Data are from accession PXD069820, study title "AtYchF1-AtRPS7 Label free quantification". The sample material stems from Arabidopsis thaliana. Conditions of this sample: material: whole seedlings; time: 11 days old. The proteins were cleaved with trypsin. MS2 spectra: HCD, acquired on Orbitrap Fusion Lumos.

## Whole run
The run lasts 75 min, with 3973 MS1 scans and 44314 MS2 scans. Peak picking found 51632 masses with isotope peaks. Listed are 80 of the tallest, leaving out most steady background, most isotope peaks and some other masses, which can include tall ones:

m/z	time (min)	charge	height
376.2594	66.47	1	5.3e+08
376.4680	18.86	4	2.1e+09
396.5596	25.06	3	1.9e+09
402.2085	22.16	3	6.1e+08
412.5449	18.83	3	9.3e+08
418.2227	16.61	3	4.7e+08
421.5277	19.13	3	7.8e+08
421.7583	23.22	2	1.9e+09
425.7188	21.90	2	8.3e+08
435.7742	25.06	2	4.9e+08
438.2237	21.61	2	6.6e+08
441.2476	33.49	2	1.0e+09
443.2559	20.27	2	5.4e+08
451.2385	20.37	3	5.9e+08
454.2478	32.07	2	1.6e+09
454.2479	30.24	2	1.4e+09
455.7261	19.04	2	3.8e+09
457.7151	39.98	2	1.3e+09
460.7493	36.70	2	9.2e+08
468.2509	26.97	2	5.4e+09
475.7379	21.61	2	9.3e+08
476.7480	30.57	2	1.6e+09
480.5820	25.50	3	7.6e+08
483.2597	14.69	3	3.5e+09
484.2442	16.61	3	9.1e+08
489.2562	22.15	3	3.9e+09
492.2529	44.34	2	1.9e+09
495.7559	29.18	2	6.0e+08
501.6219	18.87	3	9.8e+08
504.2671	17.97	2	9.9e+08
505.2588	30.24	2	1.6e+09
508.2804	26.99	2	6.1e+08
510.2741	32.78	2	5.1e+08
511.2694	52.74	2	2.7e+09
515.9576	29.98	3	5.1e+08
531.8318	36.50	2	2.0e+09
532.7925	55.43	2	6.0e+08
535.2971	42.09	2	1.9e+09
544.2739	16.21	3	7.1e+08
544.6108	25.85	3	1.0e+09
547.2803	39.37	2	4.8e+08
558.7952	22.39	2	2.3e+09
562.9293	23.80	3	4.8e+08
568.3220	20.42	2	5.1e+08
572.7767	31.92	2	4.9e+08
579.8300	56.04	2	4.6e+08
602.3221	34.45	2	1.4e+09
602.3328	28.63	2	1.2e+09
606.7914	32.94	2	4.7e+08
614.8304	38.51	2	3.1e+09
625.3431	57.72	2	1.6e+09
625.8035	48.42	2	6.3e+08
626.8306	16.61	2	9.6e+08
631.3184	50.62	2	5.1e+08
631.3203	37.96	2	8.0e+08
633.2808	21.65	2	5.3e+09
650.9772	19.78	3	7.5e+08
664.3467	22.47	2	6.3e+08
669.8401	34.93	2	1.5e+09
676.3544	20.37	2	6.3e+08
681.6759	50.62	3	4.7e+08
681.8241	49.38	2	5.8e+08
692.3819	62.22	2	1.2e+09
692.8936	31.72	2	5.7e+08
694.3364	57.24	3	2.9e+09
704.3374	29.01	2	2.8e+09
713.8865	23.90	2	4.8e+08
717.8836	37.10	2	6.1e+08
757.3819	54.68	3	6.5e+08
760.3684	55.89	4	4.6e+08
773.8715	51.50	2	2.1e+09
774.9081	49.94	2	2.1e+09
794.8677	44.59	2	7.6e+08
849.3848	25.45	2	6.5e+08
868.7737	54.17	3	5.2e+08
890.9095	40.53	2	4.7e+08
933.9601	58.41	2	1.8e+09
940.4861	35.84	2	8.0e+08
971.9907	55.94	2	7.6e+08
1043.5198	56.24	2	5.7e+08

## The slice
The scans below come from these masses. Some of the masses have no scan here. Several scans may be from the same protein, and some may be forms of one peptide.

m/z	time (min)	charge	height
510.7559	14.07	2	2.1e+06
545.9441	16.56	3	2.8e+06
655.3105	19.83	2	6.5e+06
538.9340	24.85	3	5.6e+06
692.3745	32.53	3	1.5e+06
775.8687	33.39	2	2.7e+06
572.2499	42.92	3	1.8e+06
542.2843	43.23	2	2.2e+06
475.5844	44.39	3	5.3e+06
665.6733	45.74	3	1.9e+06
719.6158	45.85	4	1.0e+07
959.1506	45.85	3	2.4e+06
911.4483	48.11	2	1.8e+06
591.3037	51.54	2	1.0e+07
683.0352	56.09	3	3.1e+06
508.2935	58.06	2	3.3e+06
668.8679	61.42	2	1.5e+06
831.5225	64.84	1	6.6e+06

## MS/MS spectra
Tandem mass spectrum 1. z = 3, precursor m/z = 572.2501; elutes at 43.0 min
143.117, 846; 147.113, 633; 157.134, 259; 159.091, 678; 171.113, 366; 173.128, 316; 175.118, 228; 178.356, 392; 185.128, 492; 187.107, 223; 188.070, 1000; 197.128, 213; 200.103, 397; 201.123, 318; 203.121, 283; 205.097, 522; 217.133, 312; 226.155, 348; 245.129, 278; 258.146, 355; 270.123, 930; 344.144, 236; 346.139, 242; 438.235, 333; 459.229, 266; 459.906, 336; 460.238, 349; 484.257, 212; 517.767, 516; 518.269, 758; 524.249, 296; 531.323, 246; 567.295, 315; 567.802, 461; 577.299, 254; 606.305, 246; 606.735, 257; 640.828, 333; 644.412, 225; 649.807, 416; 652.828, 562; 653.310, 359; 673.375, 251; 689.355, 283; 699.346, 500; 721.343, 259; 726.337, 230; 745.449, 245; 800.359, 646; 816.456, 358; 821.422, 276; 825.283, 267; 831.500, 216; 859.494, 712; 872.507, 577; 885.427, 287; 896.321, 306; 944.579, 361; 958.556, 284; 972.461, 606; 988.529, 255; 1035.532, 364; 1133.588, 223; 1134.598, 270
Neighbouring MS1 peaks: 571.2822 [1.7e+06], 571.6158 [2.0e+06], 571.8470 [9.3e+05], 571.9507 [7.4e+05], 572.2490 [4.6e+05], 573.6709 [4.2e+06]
Best hit: EGDDSEDLKFWMDK
Conf.: 45%
Other contenders: nothing close
Source protein: COP9 signalosome complex subunit 3 (AT9943_LOCUS19111, A0A7G2FEI6), if the peptide is right
Peak assignments:
ion	m/z
y1	147.113
imm(W)	159.091
y7²⁺	484.257
y10²⁺	649.807
y5	726.337
Probable second peptide in the scan: GLSWNFYQK (2+), giving b2 171.113, b3 258.146, y3 438.235, y5 699.346, y6 885.427, y7 972.461

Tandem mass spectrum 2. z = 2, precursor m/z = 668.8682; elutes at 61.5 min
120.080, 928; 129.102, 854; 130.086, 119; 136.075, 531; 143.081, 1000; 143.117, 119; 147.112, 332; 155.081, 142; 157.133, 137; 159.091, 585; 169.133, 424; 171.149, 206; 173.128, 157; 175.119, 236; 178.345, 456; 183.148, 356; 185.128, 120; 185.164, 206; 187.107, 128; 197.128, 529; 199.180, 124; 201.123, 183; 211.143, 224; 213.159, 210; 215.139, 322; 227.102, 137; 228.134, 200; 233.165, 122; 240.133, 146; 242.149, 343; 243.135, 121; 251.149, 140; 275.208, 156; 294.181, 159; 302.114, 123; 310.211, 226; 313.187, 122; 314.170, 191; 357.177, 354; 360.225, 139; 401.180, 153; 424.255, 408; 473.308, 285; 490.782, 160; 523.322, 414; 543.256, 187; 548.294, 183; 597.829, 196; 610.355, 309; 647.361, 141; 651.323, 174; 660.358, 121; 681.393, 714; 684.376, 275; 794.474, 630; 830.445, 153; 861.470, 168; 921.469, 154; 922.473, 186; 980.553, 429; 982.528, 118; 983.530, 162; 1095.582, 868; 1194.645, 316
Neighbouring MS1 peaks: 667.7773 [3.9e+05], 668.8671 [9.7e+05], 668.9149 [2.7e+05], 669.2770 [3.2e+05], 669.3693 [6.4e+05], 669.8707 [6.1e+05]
Best hit: (carb)-VVDWLASTFKK
Conf.: 90%
Other contenders: nothing close
Source protein: Heat shock 70 kDa protein 7, chloroplastic (HSP70-7, Q9LTX9)
Peak assignments:
ion	m/z
imm(F)	120.080
y1-H2O	129.102
y1-NH3	130.086
b1	143.081
y1	147.112
int(LA-CO)	157.133
imm(W)	159.091
int(LA)	185.128
b2	242.149
y2	275.208
int(DW)	302.114
b3	357.177
int(VDW)	401.180
y8²⁺	490.782
y4	523.322
b4	543.256
y9²⁺	548.294
y10²⁺	597.829
y5	610.355
precursor-NH3²⁺	660.358
y6	681.393
y7	794.474
y8	980.553
y9	1095.582
y10	1194.645

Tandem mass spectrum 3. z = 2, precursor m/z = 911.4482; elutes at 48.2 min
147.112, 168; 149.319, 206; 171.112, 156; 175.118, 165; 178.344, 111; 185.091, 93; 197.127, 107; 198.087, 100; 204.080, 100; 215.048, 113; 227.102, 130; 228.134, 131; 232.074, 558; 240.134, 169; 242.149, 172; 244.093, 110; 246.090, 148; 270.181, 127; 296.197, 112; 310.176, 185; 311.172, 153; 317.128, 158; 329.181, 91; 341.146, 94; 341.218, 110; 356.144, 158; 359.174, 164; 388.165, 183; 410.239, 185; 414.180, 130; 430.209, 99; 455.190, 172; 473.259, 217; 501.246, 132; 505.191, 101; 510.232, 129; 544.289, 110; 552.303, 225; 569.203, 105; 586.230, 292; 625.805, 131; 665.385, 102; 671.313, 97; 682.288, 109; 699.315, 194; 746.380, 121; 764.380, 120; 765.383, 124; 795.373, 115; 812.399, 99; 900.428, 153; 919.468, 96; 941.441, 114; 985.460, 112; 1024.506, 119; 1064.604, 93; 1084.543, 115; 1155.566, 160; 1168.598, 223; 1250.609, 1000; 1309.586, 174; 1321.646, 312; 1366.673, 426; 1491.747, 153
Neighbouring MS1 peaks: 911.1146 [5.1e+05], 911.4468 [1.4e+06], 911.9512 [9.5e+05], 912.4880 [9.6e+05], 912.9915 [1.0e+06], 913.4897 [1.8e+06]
Best hit: AC(cam)VGLAPENNMILEYK
Conf.: 99%
Other contenders: nothing close
Source protein: Probable inositol 3-phosphate synthase isozyme 3 (IPS3, Q9LX12)
Peak assignments:
ion	m/z
y1	147.112
a2	204.080
b2	232.074
int(GLA)	242.149
int(VGL)	270.181
y2	310.176
int(C(cam)VG)	317.128
int(PEN)	341.146
int(VGLA)	341.218
int(NMI)	359.174
b4	388.165
int(C(cam)VGL)	430.209
int(PENN)	455.190
b5	501.246
y4	552.303
int(PENNM)	586.230
y10²⁺	625.805
y5	665.385
int(PENNMI)	699.315
y13²⁺	746.380
y8	1024.506
y10	1250.609
y11	1321.646
y13	1491.747

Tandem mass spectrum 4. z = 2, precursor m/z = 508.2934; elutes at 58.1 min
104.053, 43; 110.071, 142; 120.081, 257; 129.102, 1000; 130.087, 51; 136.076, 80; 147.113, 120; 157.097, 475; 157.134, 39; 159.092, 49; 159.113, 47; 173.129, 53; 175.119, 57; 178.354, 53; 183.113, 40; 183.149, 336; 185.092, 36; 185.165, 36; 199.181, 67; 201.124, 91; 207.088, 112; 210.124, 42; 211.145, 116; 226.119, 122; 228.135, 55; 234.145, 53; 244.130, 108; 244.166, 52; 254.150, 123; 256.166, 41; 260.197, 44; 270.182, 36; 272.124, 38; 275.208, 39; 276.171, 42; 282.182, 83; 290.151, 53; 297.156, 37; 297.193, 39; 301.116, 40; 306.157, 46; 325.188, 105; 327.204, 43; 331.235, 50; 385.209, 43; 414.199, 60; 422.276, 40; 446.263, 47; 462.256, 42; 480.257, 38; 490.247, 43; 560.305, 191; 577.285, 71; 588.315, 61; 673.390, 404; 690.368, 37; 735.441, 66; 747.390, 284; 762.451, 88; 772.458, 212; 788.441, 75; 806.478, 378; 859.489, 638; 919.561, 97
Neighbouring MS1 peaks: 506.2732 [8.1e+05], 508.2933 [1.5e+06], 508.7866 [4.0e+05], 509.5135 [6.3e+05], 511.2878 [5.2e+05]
Best hit: (carb)-ISVLNDALK
Conf.: 85%
Other contenders: nothing close
Source protein: Small ribosomal subunit protein uS8z/uS8w (RPS15AA, P42798)
Peak assignments:
ion	m/z
a1	129.102
y1-NH3	130.087
y1	147.113
b1	157.097
b2-H2O	226.119
int(LN)	228.135
b2	244.130
y2	260.197
int(NDA)	301.116
b3-H2O	325.188
int(VLN)	327.204
y3	331.235
int(LNDA)	414.199
y4	446.263
y5	560.305
y6	673.390
y7	772.458
y8	859.489

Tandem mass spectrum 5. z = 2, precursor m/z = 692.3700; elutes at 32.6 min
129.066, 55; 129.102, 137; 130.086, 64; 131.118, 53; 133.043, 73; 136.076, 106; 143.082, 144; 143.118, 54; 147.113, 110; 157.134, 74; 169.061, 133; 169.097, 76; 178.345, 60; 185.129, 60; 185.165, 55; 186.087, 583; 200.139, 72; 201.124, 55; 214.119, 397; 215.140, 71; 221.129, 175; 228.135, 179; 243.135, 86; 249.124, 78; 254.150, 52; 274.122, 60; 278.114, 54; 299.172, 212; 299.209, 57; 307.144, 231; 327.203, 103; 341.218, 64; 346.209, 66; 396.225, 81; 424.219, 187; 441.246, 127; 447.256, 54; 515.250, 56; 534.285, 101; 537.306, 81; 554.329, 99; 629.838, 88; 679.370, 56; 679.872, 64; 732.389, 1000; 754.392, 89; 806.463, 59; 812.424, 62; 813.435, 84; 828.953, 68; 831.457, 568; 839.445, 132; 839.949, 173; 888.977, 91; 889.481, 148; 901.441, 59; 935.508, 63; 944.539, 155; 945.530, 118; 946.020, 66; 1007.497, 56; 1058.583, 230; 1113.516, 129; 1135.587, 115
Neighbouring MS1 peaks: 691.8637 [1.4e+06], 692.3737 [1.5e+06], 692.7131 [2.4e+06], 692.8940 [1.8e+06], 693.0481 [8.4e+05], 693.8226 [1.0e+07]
Best hit: unknown
Several fragments fit a peptide of similar m/z: AAALNIVPTSTGAAK (2+), giving b2 143.082, y1 147.113, b3 214.119, b4 327.203, y4 346.209, b5 441.246, y5 447.256, y6 534.285, b6 554.329, y8 732.389, y9 831.457, y10 944.539, y11 1058.583

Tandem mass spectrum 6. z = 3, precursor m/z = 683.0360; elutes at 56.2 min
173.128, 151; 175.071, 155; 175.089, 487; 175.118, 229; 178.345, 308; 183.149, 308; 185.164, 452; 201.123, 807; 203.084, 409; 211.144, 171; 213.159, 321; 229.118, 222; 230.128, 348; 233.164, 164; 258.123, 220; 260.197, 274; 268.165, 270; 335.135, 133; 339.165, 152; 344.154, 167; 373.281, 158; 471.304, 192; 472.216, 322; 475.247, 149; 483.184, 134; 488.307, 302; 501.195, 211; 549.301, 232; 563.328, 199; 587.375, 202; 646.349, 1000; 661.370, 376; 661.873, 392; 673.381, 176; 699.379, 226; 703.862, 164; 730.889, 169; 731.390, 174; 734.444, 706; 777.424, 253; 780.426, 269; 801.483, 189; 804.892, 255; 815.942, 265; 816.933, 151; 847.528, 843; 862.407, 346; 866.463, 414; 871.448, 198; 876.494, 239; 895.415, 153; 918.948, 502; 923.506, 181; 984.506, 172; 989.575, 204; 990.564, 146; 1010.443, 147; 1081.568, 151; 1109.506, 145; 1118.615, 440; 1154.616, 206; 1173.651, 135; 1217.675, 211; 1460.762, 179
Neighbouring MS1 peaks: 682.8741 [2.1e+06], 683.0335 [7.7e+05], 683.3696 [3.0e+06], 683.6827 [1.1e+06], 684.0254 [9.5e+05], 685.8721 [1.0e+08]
Best hit: AMLTAVDGAVELVVDRPYK
Conf.: 99%
Other contenders: nothing close
Source protein: COP9 signalosome complex subunit 3 (AT9943_LOCUS19111, A0A7G2FEI6)
Peak assignments:
ion	m/z
a2	175.089
b2	203.084
y4	563.328
y12²⁺	673.381
y13²⁺	730.889
y13²⁺ iso1	731.390
y6	777.424
y14²⁺	780.426
y15²⁺	815.942
y16²⁺	866.463
y7	876.494
y8	989.575
y9	1118.615
y10	1217.675
y13	1460.762

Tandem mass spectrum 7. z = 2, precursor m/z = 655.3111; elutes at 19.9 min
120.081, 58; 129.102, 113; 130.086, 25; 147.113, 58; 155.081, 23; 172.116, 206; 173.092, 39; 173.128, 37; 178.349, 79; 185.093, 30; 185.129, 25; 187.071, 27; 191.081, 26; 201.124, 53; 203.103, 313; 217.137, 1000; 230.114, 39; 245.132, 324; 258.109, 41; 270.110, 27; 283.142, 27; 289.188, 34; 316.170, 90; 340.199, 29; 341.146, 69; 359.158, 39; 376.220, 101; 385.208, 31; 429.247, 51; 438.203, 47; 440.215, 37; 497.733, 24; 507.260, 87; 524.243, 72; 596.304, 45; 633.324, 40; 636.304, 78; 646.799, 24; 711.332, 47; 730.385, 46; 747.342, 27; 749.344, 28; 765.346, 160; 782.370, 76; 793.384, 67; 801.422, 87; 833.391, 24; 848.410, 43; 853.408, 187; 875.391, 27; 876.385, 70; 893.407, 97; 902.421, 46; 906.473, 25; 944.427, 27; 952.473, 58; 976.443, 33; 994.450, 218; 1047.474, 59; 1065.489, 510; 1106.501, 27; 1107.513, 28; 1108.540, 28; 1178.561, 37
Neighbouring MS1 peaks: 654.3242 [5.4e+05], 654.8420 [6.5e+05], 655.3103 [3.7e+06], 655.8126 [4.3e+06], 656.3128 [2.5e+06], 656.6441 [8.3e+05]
Best hit: MIATQEEMSAAK
Conf.: 99%
Other contenders: nothing close
Source protein: NADH dehydrogenase [ubiquinone] 1 beta subcomplex subunit 7 (At2g02050, Q9SKC9)
Peak assignments:
ion	m/z
y1-H2O	129.102
y1-NH3	130.086
y1	147.113
int(AT-H2O)	155.081
int(AT)	173.092
int(IA)	185.129
y2-NH3	201.124
a2	217.137
int(TQ)	230.114
b2	245.132
y3	289.188
b3	316.170
y4	376.220
y8-H2O²⁺	438.203
y9²⁺	497.733
y5	507.260
y10-H2O²⁺	524.243
y6	636.304
precursor-NH3²⁺	646.799
y7-H2O	747.342
y7	765.346
y8-H2O	875.391
y8-NH3	876.385
y8	893.407
y9-H2O	976.443
y9	994.450
y10-H2O	1047.474
y10	1065.489
Probable second peptide in the scan: ADATVAADGSGTFK (2+), giving b2 187.071, b3 258.109, b4 359.158, y6 596.304, y7 711.332, y8 782.370, y9 853.408, y10 952.473

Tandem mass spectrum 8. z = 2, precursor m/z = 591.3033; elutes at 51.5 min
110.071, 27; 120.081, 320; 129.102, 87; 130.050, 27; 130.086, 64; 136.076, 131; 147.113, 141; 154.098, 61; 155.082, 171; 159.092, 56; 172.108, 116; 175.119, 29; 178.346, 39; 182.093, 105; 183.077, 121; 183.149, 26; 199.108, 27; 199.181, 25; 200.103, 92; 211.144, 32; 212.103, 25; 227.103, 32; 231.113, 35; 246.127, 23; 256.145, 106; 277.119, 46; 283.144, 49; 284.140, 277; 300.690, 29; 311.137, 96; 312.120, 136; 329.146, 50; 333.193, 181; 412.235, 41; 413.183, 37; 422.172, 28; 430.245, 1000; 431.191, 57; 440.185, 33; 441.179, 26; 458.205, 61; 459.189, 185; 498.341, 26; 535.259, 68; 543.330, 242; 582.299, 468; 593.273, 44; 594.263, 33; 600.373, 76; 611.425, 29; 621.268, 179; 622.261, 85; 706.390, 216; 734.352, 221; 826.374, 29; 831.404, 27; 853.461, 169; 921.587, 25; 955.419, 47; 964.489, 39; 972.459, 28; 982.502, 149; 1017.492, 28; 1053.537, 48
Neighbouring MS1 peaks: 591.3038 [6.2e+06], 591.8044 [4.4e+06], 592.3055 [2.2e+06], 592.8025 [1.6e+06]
Best hit: QAEFYLPWK
Conf.: 99%
Other contenders: nothing close
Source protein: NADH dehydrogenase [ubiquinone] 1 beta subcomplex subunit 7 (At2g02050, Q9SKC9)
Peak assignments:
ion	m/z
imm(F)	120.081
y1-H2O	129.102
y1-NH3	130.086
imm(Y)	136.076
y1	147.113
imm(W)	159.092
a2	172.108
b2-H2O	182.093
b2-NH3	183.077
int(LP-CO)	183.149
b2	200.103
int(LP)	211.144
int(PW-CO)	256.145
int(EF)	277.119
int(PW)	284.140
b3-H2O	311.137
b3-NH3	312.120
b3	329.146
y2	333.193
y3-H2O	412.235
int(EFY-H2O)	422.172
y3	430.245
int(EFY)	440.185
b4-H2O	458.205
b4-NH3	459.189
y4	543.330
precursor-H2O²⁺	582.299
b5-H2O	621.268
y5	706.390
b6-H2O	734.352
b7-H2O	831.404
y6	853.461
y7-H2O	964.489
y7	982.502
b8-H2O	1017.492
y8	1053.537

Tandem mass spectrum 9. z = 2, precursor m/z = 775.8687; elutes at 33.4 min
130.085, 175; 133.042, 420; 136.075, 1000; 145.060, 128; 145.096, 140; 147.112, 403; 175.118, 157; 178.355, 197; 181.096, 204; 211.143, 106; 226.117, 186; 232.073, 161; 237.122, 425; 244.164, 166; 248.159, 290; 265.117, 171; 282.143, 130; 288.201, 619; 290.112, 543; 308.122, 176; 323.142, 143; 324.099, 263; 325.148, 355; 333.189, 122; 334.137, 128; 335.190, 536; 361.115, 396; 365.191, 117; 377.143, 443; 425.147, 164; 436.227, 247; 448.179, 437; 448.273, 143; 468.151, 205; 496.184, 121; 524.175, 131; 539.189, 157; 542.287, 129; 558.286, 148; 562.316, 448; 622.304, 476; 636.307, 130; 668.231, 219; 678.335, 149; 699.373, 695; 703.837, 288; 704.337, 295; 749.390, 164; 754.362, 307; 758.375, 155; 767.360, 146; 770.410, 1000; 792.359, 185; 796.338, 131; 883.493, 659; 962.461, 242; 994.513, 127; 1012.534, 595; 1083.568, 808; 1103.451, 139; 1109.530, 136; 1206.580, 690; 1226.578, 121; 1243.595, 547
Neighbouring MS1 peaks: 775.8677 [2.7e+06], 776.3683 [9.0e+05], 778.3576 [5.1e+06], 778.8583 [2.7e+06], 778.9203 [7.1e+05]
Best hit: (carb)-TYC(cam)AEIAHNISTK
Conf.: 90%
Other contenders: nothing close
Source protein: Large ribosomal subunit protein eL32y (RPL32B, Q9FHG2)
Peak assignments:
ion	m/z
y1-NH3	130.085
imm(C(cam))	133.042
imm(Y)	136.075
b1	145.060
y1	147.112
int(C(cam)A)	232.073
y2	248.159
b2-H2O	290.112
b2	308.122
int(AHN)	323.142
int(YC(cam))	324.099
y3	335.190
int(C(cam)AE)	361.115
int(HNI)	365.191
int(IAHN)	436.227
y4	448.273
b3	468.151
int(YC(cam)AE)	524.175
b4	539.189
y10²⁺	542.287
y5	562.316
y11²⁺	622.304
b5	668.231
y6	699.373
y12²⁺	703.837
y12²⁺ iso1	704.337
y7	770.410
y8	883.493
y9	1012.534
y10	1083.568
b9	1103.451
y11-NH3	1226.578
y11	1243.595

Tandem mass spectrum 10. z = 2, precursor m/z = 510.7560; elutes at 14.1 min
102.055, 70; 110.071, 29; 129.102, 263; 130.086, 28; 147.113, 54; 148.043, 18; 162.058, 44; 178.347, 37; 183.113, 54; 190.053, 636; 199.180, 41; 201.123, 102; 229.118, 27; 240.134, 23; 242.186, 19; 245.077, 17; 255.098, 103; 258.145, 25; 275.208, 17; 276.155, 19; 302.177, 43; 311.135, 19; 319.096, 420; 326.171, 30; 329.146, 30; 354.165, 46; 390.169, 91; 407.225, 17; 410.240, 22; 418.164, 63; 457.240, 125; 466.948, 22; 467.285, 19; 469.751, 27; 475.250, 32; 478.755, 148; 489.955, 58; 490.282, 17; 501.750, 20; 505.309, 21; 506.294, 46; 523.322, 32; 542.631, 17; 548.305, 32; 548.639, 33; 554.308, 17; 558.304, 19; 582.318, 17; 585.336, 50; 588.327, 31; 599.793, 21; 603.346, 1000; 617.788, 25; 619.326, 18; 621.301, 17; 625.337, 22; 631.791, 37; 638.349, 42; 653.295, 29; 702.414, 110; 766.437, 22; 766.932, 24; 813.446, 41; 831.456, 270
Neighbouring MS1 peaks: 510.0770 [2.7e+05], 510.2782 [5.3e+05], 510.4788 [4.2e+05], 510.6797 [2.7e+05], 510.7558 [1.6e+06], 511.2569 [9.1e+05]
Best hit: (ac)-M(ox)EVPGSSKK
Conf.: 99%
Other contenders: nothing close
Source protein: NADH dehydrogenase [ubiquinone] 1 beta subcomplex subunit 7 (At2g02050, Q9SKC9)
Peak assignments:
ion	m/z
imm(E)	102.055
y1-H2O	129.102
y1-NH3	130.086
y1	147.113
a1	162.058
b1	190.053
int(EV-CO)	201.123
int(EV)	229.118
b2-CH4SO	255.098
y2	275.208
y6²⁺	302.177
b2	319.096
int(EVP)	326.171
int(PGSS)	329.146
b3-CH4SO	354.165
a3	390.169
y8-H2O²⁺	407.225
b3	418.164
int(PGSSK)	457.240
precursor-CH4SO²⁺	478.755
precursor-H2O²⁺	501.750
y5	506.294
y6-H2O	585.336
y6	603.346
y7	702.414
y8-H2O	813.446
y8	831.456

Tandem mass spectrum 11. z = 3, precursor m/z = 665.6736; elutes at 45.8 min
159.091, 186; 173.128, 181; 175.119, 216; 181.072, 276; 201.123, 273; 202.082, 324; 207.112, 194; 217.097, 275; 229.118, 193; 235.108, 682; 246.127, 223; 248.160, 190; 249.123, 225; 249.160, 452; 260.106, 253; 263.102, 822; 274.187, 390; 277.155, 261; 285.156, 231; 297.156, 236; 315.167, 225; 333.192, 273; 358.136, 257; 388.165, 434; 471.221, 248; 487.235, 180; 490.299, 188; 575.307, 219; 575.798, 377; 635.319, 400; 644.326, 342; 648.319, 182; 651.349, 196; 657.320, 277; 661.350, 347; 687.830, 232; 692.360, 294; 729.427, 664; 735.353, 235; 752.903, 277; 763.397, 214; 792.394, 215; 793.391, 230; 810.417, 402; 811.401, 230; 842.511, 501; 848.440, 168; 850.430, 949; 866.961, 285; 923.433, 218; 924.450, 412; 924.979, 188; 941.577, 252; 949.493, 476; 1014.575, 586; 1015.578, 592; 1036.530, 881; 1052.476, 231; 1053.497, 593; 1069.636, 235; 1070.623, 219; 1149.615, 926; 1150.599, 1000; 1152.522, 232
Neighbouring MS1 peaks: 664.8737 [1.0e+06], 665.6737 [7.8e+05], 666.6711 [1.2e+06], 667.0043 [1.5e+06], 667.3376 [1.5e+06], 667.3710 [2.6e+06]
Best hit: FDIDANGILSVSASDKGTGK
Conf.: 99%
Other contenders: nothing close
Source protein: Heat shock 70 kDa protein 7, chloroplastic (HSP70-7, Q9LTX9)
Peak assignments:
ion	m/z
a2	235.108
b2	263.102
int(NGI)	285.156
int(DANG)	358.136
y5	490.299
y12²⁺	575.307
y7	692.360
y16²⁺	752.903
y8	763.397
y17²⁺	810.417
y9	850.430
y18²⁺	866.961
y10	949.493
y11	1036.530
y12	1149.615
Probable second peptide in the scan: VC(cam)QVIGAIVDVR (2+), giving y1 175.119, b2 260.106, y2 274.187, b3 388.165, b4 487.235, y7 729.427, y8 842.511, y9 941.577, y10 1069.636

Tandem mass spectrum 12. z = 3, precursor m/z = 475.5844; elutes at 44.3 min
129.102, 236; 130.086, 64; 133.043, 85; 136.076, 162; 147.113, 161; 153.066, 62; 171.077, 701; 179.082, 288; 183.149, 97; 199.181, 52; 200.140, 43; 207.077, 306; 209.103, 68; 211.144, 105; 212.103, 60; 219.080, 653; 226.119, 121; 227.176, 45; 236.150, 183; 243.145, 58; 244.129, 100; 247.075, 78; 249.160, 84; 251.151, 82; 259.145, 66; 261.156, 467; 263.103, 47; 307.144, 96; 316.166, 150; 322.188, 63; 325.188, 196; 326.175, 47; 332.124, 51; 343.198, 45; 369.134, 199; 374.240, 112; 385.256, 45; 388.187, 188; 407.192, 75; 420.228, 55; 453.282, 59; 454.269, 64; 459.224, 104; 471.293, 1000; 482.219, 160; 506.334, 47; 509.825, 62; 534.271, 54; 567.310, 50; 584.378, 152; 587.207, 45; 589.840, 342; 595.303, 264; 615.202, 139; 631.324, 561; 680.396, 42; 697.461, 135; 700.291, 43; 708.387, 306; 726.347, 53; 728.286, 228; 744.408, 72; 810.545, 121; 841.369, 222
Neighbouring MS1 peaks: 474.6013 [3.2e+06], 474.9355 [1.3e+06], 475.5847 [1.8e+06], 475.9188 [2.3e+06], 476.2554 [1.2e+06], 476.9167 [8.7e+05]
Best hit: DMC(cam)AHLLIPLNK
Conf.: 99%
Other contenders: nothing close
Source protein: NADH dehydrogenase [ubiquinone] 1 beta subcomplex subunit 7 (At2g02050, Q9SKC9)
Peak assignments:
ion	m/z
y1-H2O	129.102
y1-NH3	130.086
imm(C(cam))	133.043
y1	147.113
int(IP-CO)	183.149
int(LL-CO)	199.181
int(AH)	209.103
int(IP)	211.144
a2	219.080
int(LL)	227.176
y4²⁺	236.150
y2-H2O	243.145
y2-NH3	244.129
b2	247.075
int(HL)	251.151
y2	261.156
int(AHL)	322.188
int(PLN)	325.188
int(C(cam)AH)	369.134
y3	374.240
y4-H2O	453.282
y4-NH3	454.269
y4	471.293
int(C(cam)AHL)	482.219
y9²⁺	509.825
y5	584.378
a5	587.207
y10²⁺	589.840
b5	615.202
y6	697.461
a6	700.291
b6	728.286
y7	810.545
b7	841.369

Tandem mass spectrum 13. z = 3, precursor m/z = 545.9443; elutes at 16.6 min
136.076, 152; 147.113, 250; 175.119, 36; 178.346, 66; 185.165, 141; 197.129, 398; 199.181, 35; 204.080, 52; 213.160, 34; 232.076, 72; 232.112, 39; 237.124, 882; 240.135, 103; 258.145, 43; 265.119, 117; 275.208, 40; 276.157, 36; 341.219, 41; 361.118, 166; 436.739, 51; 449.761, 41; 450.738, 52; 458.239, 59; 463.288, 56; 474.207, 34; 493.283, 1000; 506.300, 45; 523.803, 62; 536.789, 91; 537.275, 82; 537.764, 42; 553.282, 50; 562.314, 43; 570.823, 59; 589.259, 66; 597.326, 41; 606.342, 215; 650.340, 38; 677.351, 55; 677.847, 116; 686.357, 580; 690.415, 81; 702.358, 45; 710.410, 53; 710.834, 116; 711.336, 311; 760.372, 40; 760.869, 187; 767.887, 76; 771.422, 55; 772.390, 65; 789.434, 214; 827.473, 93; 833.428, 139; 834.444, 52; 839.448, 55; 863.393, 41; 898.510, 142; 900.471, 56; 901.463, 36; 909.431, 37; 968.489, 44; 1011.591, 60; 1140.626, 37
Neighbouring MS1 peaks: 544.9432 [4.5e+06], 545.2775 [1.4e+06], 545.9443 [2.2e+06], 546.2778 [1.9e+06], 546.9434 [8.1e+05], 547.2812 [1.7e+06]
Best hit: TYC(cam)AEIAHNISTKK
Conf.: 99%
Other contenders: nothing close
Source protein: Large ribosomal subunit protein eL32y (RPL32B, Q9FHG2)
Peak assignments:
ion	m/z
imm(Y)	136.076
y1	147.113
int(C(cam)A-CO)	204.080
int(C(cam)A)	232.076
a2	237.124
b2	265.119
y2	275.208
int(C(cam)AE)	361.118
y8²⁺	449.761
y4	463.288
y9²⁺	506.300
y10-NH3²⁺	562.314
y10²⁺	570.823
y11²⁺	606.342
y12-H2O²⁺	677.351
y12-NH3²⁺	677.847
y12²⁺	686.357
y6	690.415
y13²⁺	767.887
y7	827.473
y8	898.510
y9	1011.591

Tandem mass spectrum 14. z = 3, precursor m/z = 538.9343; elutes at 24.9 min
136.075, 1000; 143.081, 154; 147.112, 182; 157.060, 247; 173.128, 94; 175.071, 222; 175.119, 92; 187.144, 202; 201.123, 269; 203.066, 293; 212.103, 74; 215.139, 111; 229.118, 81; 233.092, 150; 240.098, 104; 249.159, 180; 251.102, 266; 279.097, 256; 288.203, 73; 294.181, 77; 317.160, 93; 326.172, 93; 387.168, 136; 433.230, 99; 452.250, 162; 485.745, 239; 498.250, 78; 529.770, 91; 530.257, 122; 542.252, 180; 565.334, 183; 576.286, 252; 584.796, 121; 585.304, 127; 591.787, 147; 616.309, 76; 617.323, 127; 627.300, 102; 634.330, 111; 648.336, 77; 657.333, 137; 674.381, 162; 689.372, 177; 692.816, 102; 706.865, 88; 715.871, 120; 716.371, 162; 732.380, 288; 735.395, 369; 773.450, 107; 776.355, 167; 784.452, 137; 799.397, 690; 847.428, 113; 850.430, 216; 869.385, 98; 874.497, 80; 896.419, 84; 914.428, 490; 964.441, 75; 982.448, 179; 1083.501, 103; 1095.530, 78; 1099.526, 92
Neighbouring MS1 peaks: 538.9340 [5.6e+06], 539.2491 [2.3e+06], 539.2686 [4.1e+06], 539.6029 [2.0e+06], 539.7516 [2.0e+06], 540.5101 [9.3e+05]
Best hit: none found

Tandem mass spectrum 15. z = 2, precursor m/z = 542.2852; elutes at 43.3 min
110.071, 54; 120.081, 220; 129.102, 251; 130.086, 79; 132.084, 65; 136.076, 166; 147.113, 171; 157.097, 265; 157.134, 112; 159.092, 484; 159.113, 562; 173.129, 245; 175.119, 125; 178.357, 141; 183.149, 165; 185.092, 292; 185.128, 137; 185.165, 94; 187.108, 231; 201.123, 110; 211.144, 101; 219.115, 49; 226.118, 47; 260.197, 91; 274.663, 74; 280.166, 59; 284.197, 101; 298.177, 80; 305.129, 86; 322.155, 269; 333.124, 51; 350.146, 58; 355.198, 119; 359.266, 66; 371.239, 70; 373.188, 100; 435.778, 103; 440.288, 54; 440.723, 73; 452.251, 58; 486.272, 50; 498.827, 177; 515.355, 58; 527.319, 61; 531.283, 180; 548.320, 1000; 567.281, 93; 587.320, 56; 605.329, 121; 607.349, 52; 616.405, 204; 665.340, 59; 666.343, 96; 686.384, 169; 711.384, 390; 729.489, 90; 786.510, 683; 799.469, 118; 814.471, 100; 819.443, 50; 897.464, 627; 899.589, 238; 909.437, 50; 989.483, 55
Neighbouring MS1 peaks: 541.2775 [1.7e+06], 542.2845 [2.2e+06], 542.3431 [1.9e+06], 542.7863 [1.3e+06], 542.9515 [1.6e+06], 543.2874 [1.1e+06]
Best hit: SVWYPYIR
Conf.: 98%
Other contenders: nothing close
Source protein: COP9 signalosome complex subunit 3 (AT9943_LOCUS19111, A0A7G2FEI6)
Peak assignments:
ion	m/z
imm(Y)	136.076
imm(W)	159.092
a2	159.113
y1	175.119
b2	187.108
y4²⁺	274.663
b3	373.188
y6-NH3²⁺	440.723
y4	548.320
y5	711.384
y6	897.464
Probable second peptide in the scan: SPIGITGVVLK (2+), giving y1 147.113, b2 185.092, y2 260.197, b3 298.177, b4 355.198, y3 359.266, y5 515.355, y6 616.405, y7 729.489, y8 786.510, y9 899.589

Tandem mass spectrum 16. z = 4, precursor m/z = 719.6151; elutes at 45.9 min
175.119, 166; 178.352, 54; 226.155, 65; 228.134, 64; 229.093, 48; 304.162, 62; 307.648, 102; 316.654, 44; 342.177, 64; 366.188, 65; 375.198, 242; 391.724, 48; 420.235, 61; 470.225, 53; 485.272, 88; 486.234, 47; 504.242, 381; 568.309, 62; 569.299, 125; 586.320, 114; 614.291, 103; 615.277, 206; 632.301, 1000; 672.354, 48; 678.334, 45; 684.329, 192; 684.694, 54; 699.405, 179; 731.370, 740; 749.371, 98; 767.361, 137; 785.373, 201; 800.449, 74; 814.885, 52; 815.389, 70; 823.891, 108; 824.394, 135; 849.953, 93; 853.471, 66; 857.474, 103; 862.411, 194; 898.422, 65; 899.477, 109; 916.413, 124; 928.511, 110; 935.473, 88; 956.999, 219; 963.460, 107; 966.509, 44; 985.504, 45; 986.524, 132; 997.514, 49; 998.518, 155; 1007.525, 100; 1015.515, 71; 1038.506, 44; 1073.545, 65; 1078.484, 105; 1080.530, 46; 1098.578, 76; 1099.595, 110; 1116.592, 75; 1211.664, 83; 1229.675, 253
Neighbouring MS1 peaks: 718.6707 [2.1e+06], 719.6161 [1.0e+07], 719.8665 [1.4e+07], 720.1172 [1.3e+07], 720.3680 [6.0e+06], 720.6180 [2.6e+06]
Best hit: KQDITITGASTLPKDEVDTMVQEAER
Conf.: 99%
Other contenders: nothing close
Source protein: Heat shock 70 kDa protein 7, chloroplastic (HSP70-7, Q9LTX9)
Peak assignments:
ion	m/z
y1	175.119
int(PK)	226.155
int(VQ)	228.134
y2	304.162
y5-H2O²⁺	307.648
y5²⁺	316.654
y6²⁺	366.188
y3	375.198
b7-H2O²⁺	391.724
b8-H2O²⁺	420.235
int(PKDE)	470.225
b4	485.272
y4-H2O	486.234
y4	504.242
b5-H2O	568.309
b5-NH3	569.299
b5	586.320
y5-H2O	614.291
y5-NH3	615.277
y5	632.301
b6	699.405
y6	731.370
b7	800.449
y14-H2O²⁺	814.885
y14-H2O²⁺ iso1	815.389
y14²⁺	823.891
y14²⁺ iso1	824.394
b16²⁺	849.953
b8	857.474
y7	862.411
b17²⁺	899.477
b9	928.511
b18²⁺	956.999
y8	963.460
b10-NH3	998.518
b19²⁺	1007.525
y19²⁺	1038.506
y9	1078.484
b11-H2O	1098.578
b11	1116.592
b12-H2O	1211.664
b12	1229.675

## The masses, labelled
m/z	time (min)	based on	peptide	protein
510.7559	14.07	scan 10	(ac)-M(ox)EVPGSSKK	At2g02050
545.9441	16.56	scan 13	TYC(cam)AEIAHNISTKK	RPL32B
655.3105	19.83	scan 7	MIATQEEMSAAK	At2g02050
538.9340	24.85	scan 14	not assigned	-
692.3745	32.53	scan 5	not assigned	-
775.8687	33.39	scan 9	(carb)-TYC(cam)AEIAHNISTK	RPL32B
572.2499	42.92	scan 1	EGDDSEDLKFWMDK (only a guess)	COP9 signalosome complex subunit 3 (A0A7G2FEI6), if the peptide is right
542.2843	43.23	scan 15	SVWYPYIR	COP9 signalosome complex subunit 3 (A0A7G2FEI6)
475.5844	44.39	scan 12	DMC(cam)AHLLIPLNK	At2g02050
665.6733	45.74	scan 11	FDIDANGILSVSASDKGTGK	HSP70-7
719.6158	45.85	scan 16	KQDITITGASTLPKDEVDTMVQEAER	HSP70-7
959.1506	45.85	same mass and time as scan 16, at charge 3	KQDITITGASTLPKDEVDTMVQEAER	HSP70-7
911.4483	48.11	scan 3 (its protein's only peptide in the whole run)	AC(cam)VGLAPENNMILEYK	IPS3 (rests on one peptide)
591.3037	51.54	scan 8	QAEFYLPWK	At2g02050
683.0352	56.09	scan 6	AMLTAVDGAVELVVDRPYK	COP9 signalosome complex subunit 3 (A0A7G2FEI6)
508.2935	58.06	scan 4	(carb)-ISVLNDALK	RPS15AA
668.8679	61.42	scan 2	(carb)-VVDWLASTFKK	HSP70-7
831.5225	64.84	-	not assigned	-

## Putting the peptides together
- Scans 2, 11 and 16: 3 peptides of Heat shock 70 kDa protein 7, chloroplastic (HSP70-7, Q9LTX9). These scans cover residues 307-317 and 547-592 of its 718 residues.
- Scans 6 and 15: 2 peptides of COP9 signalosome complex subunit 3 (AT9943_LOCUS19111, A0A7G2FEI6). These scans cover residues 583-590 and 709-727 of its 921 residues. Scan 1 may belong here too.
- Scans 7, 8, 10 and 12: 4 peptides of NADH dehydrogenase [ubiquinone] 1 beta subcomplex subunit 7 (At2g02050, Q9SKC9). These scans cover residues 1-21, 28-39 and 42-50 of its 103 residues.
- Scans 9 and 13: 2 peptides of Large ribosomal subunit protein eL32y (RPL32B, Q9FHG2). These scans cover residues 92-105 of its 133 residues.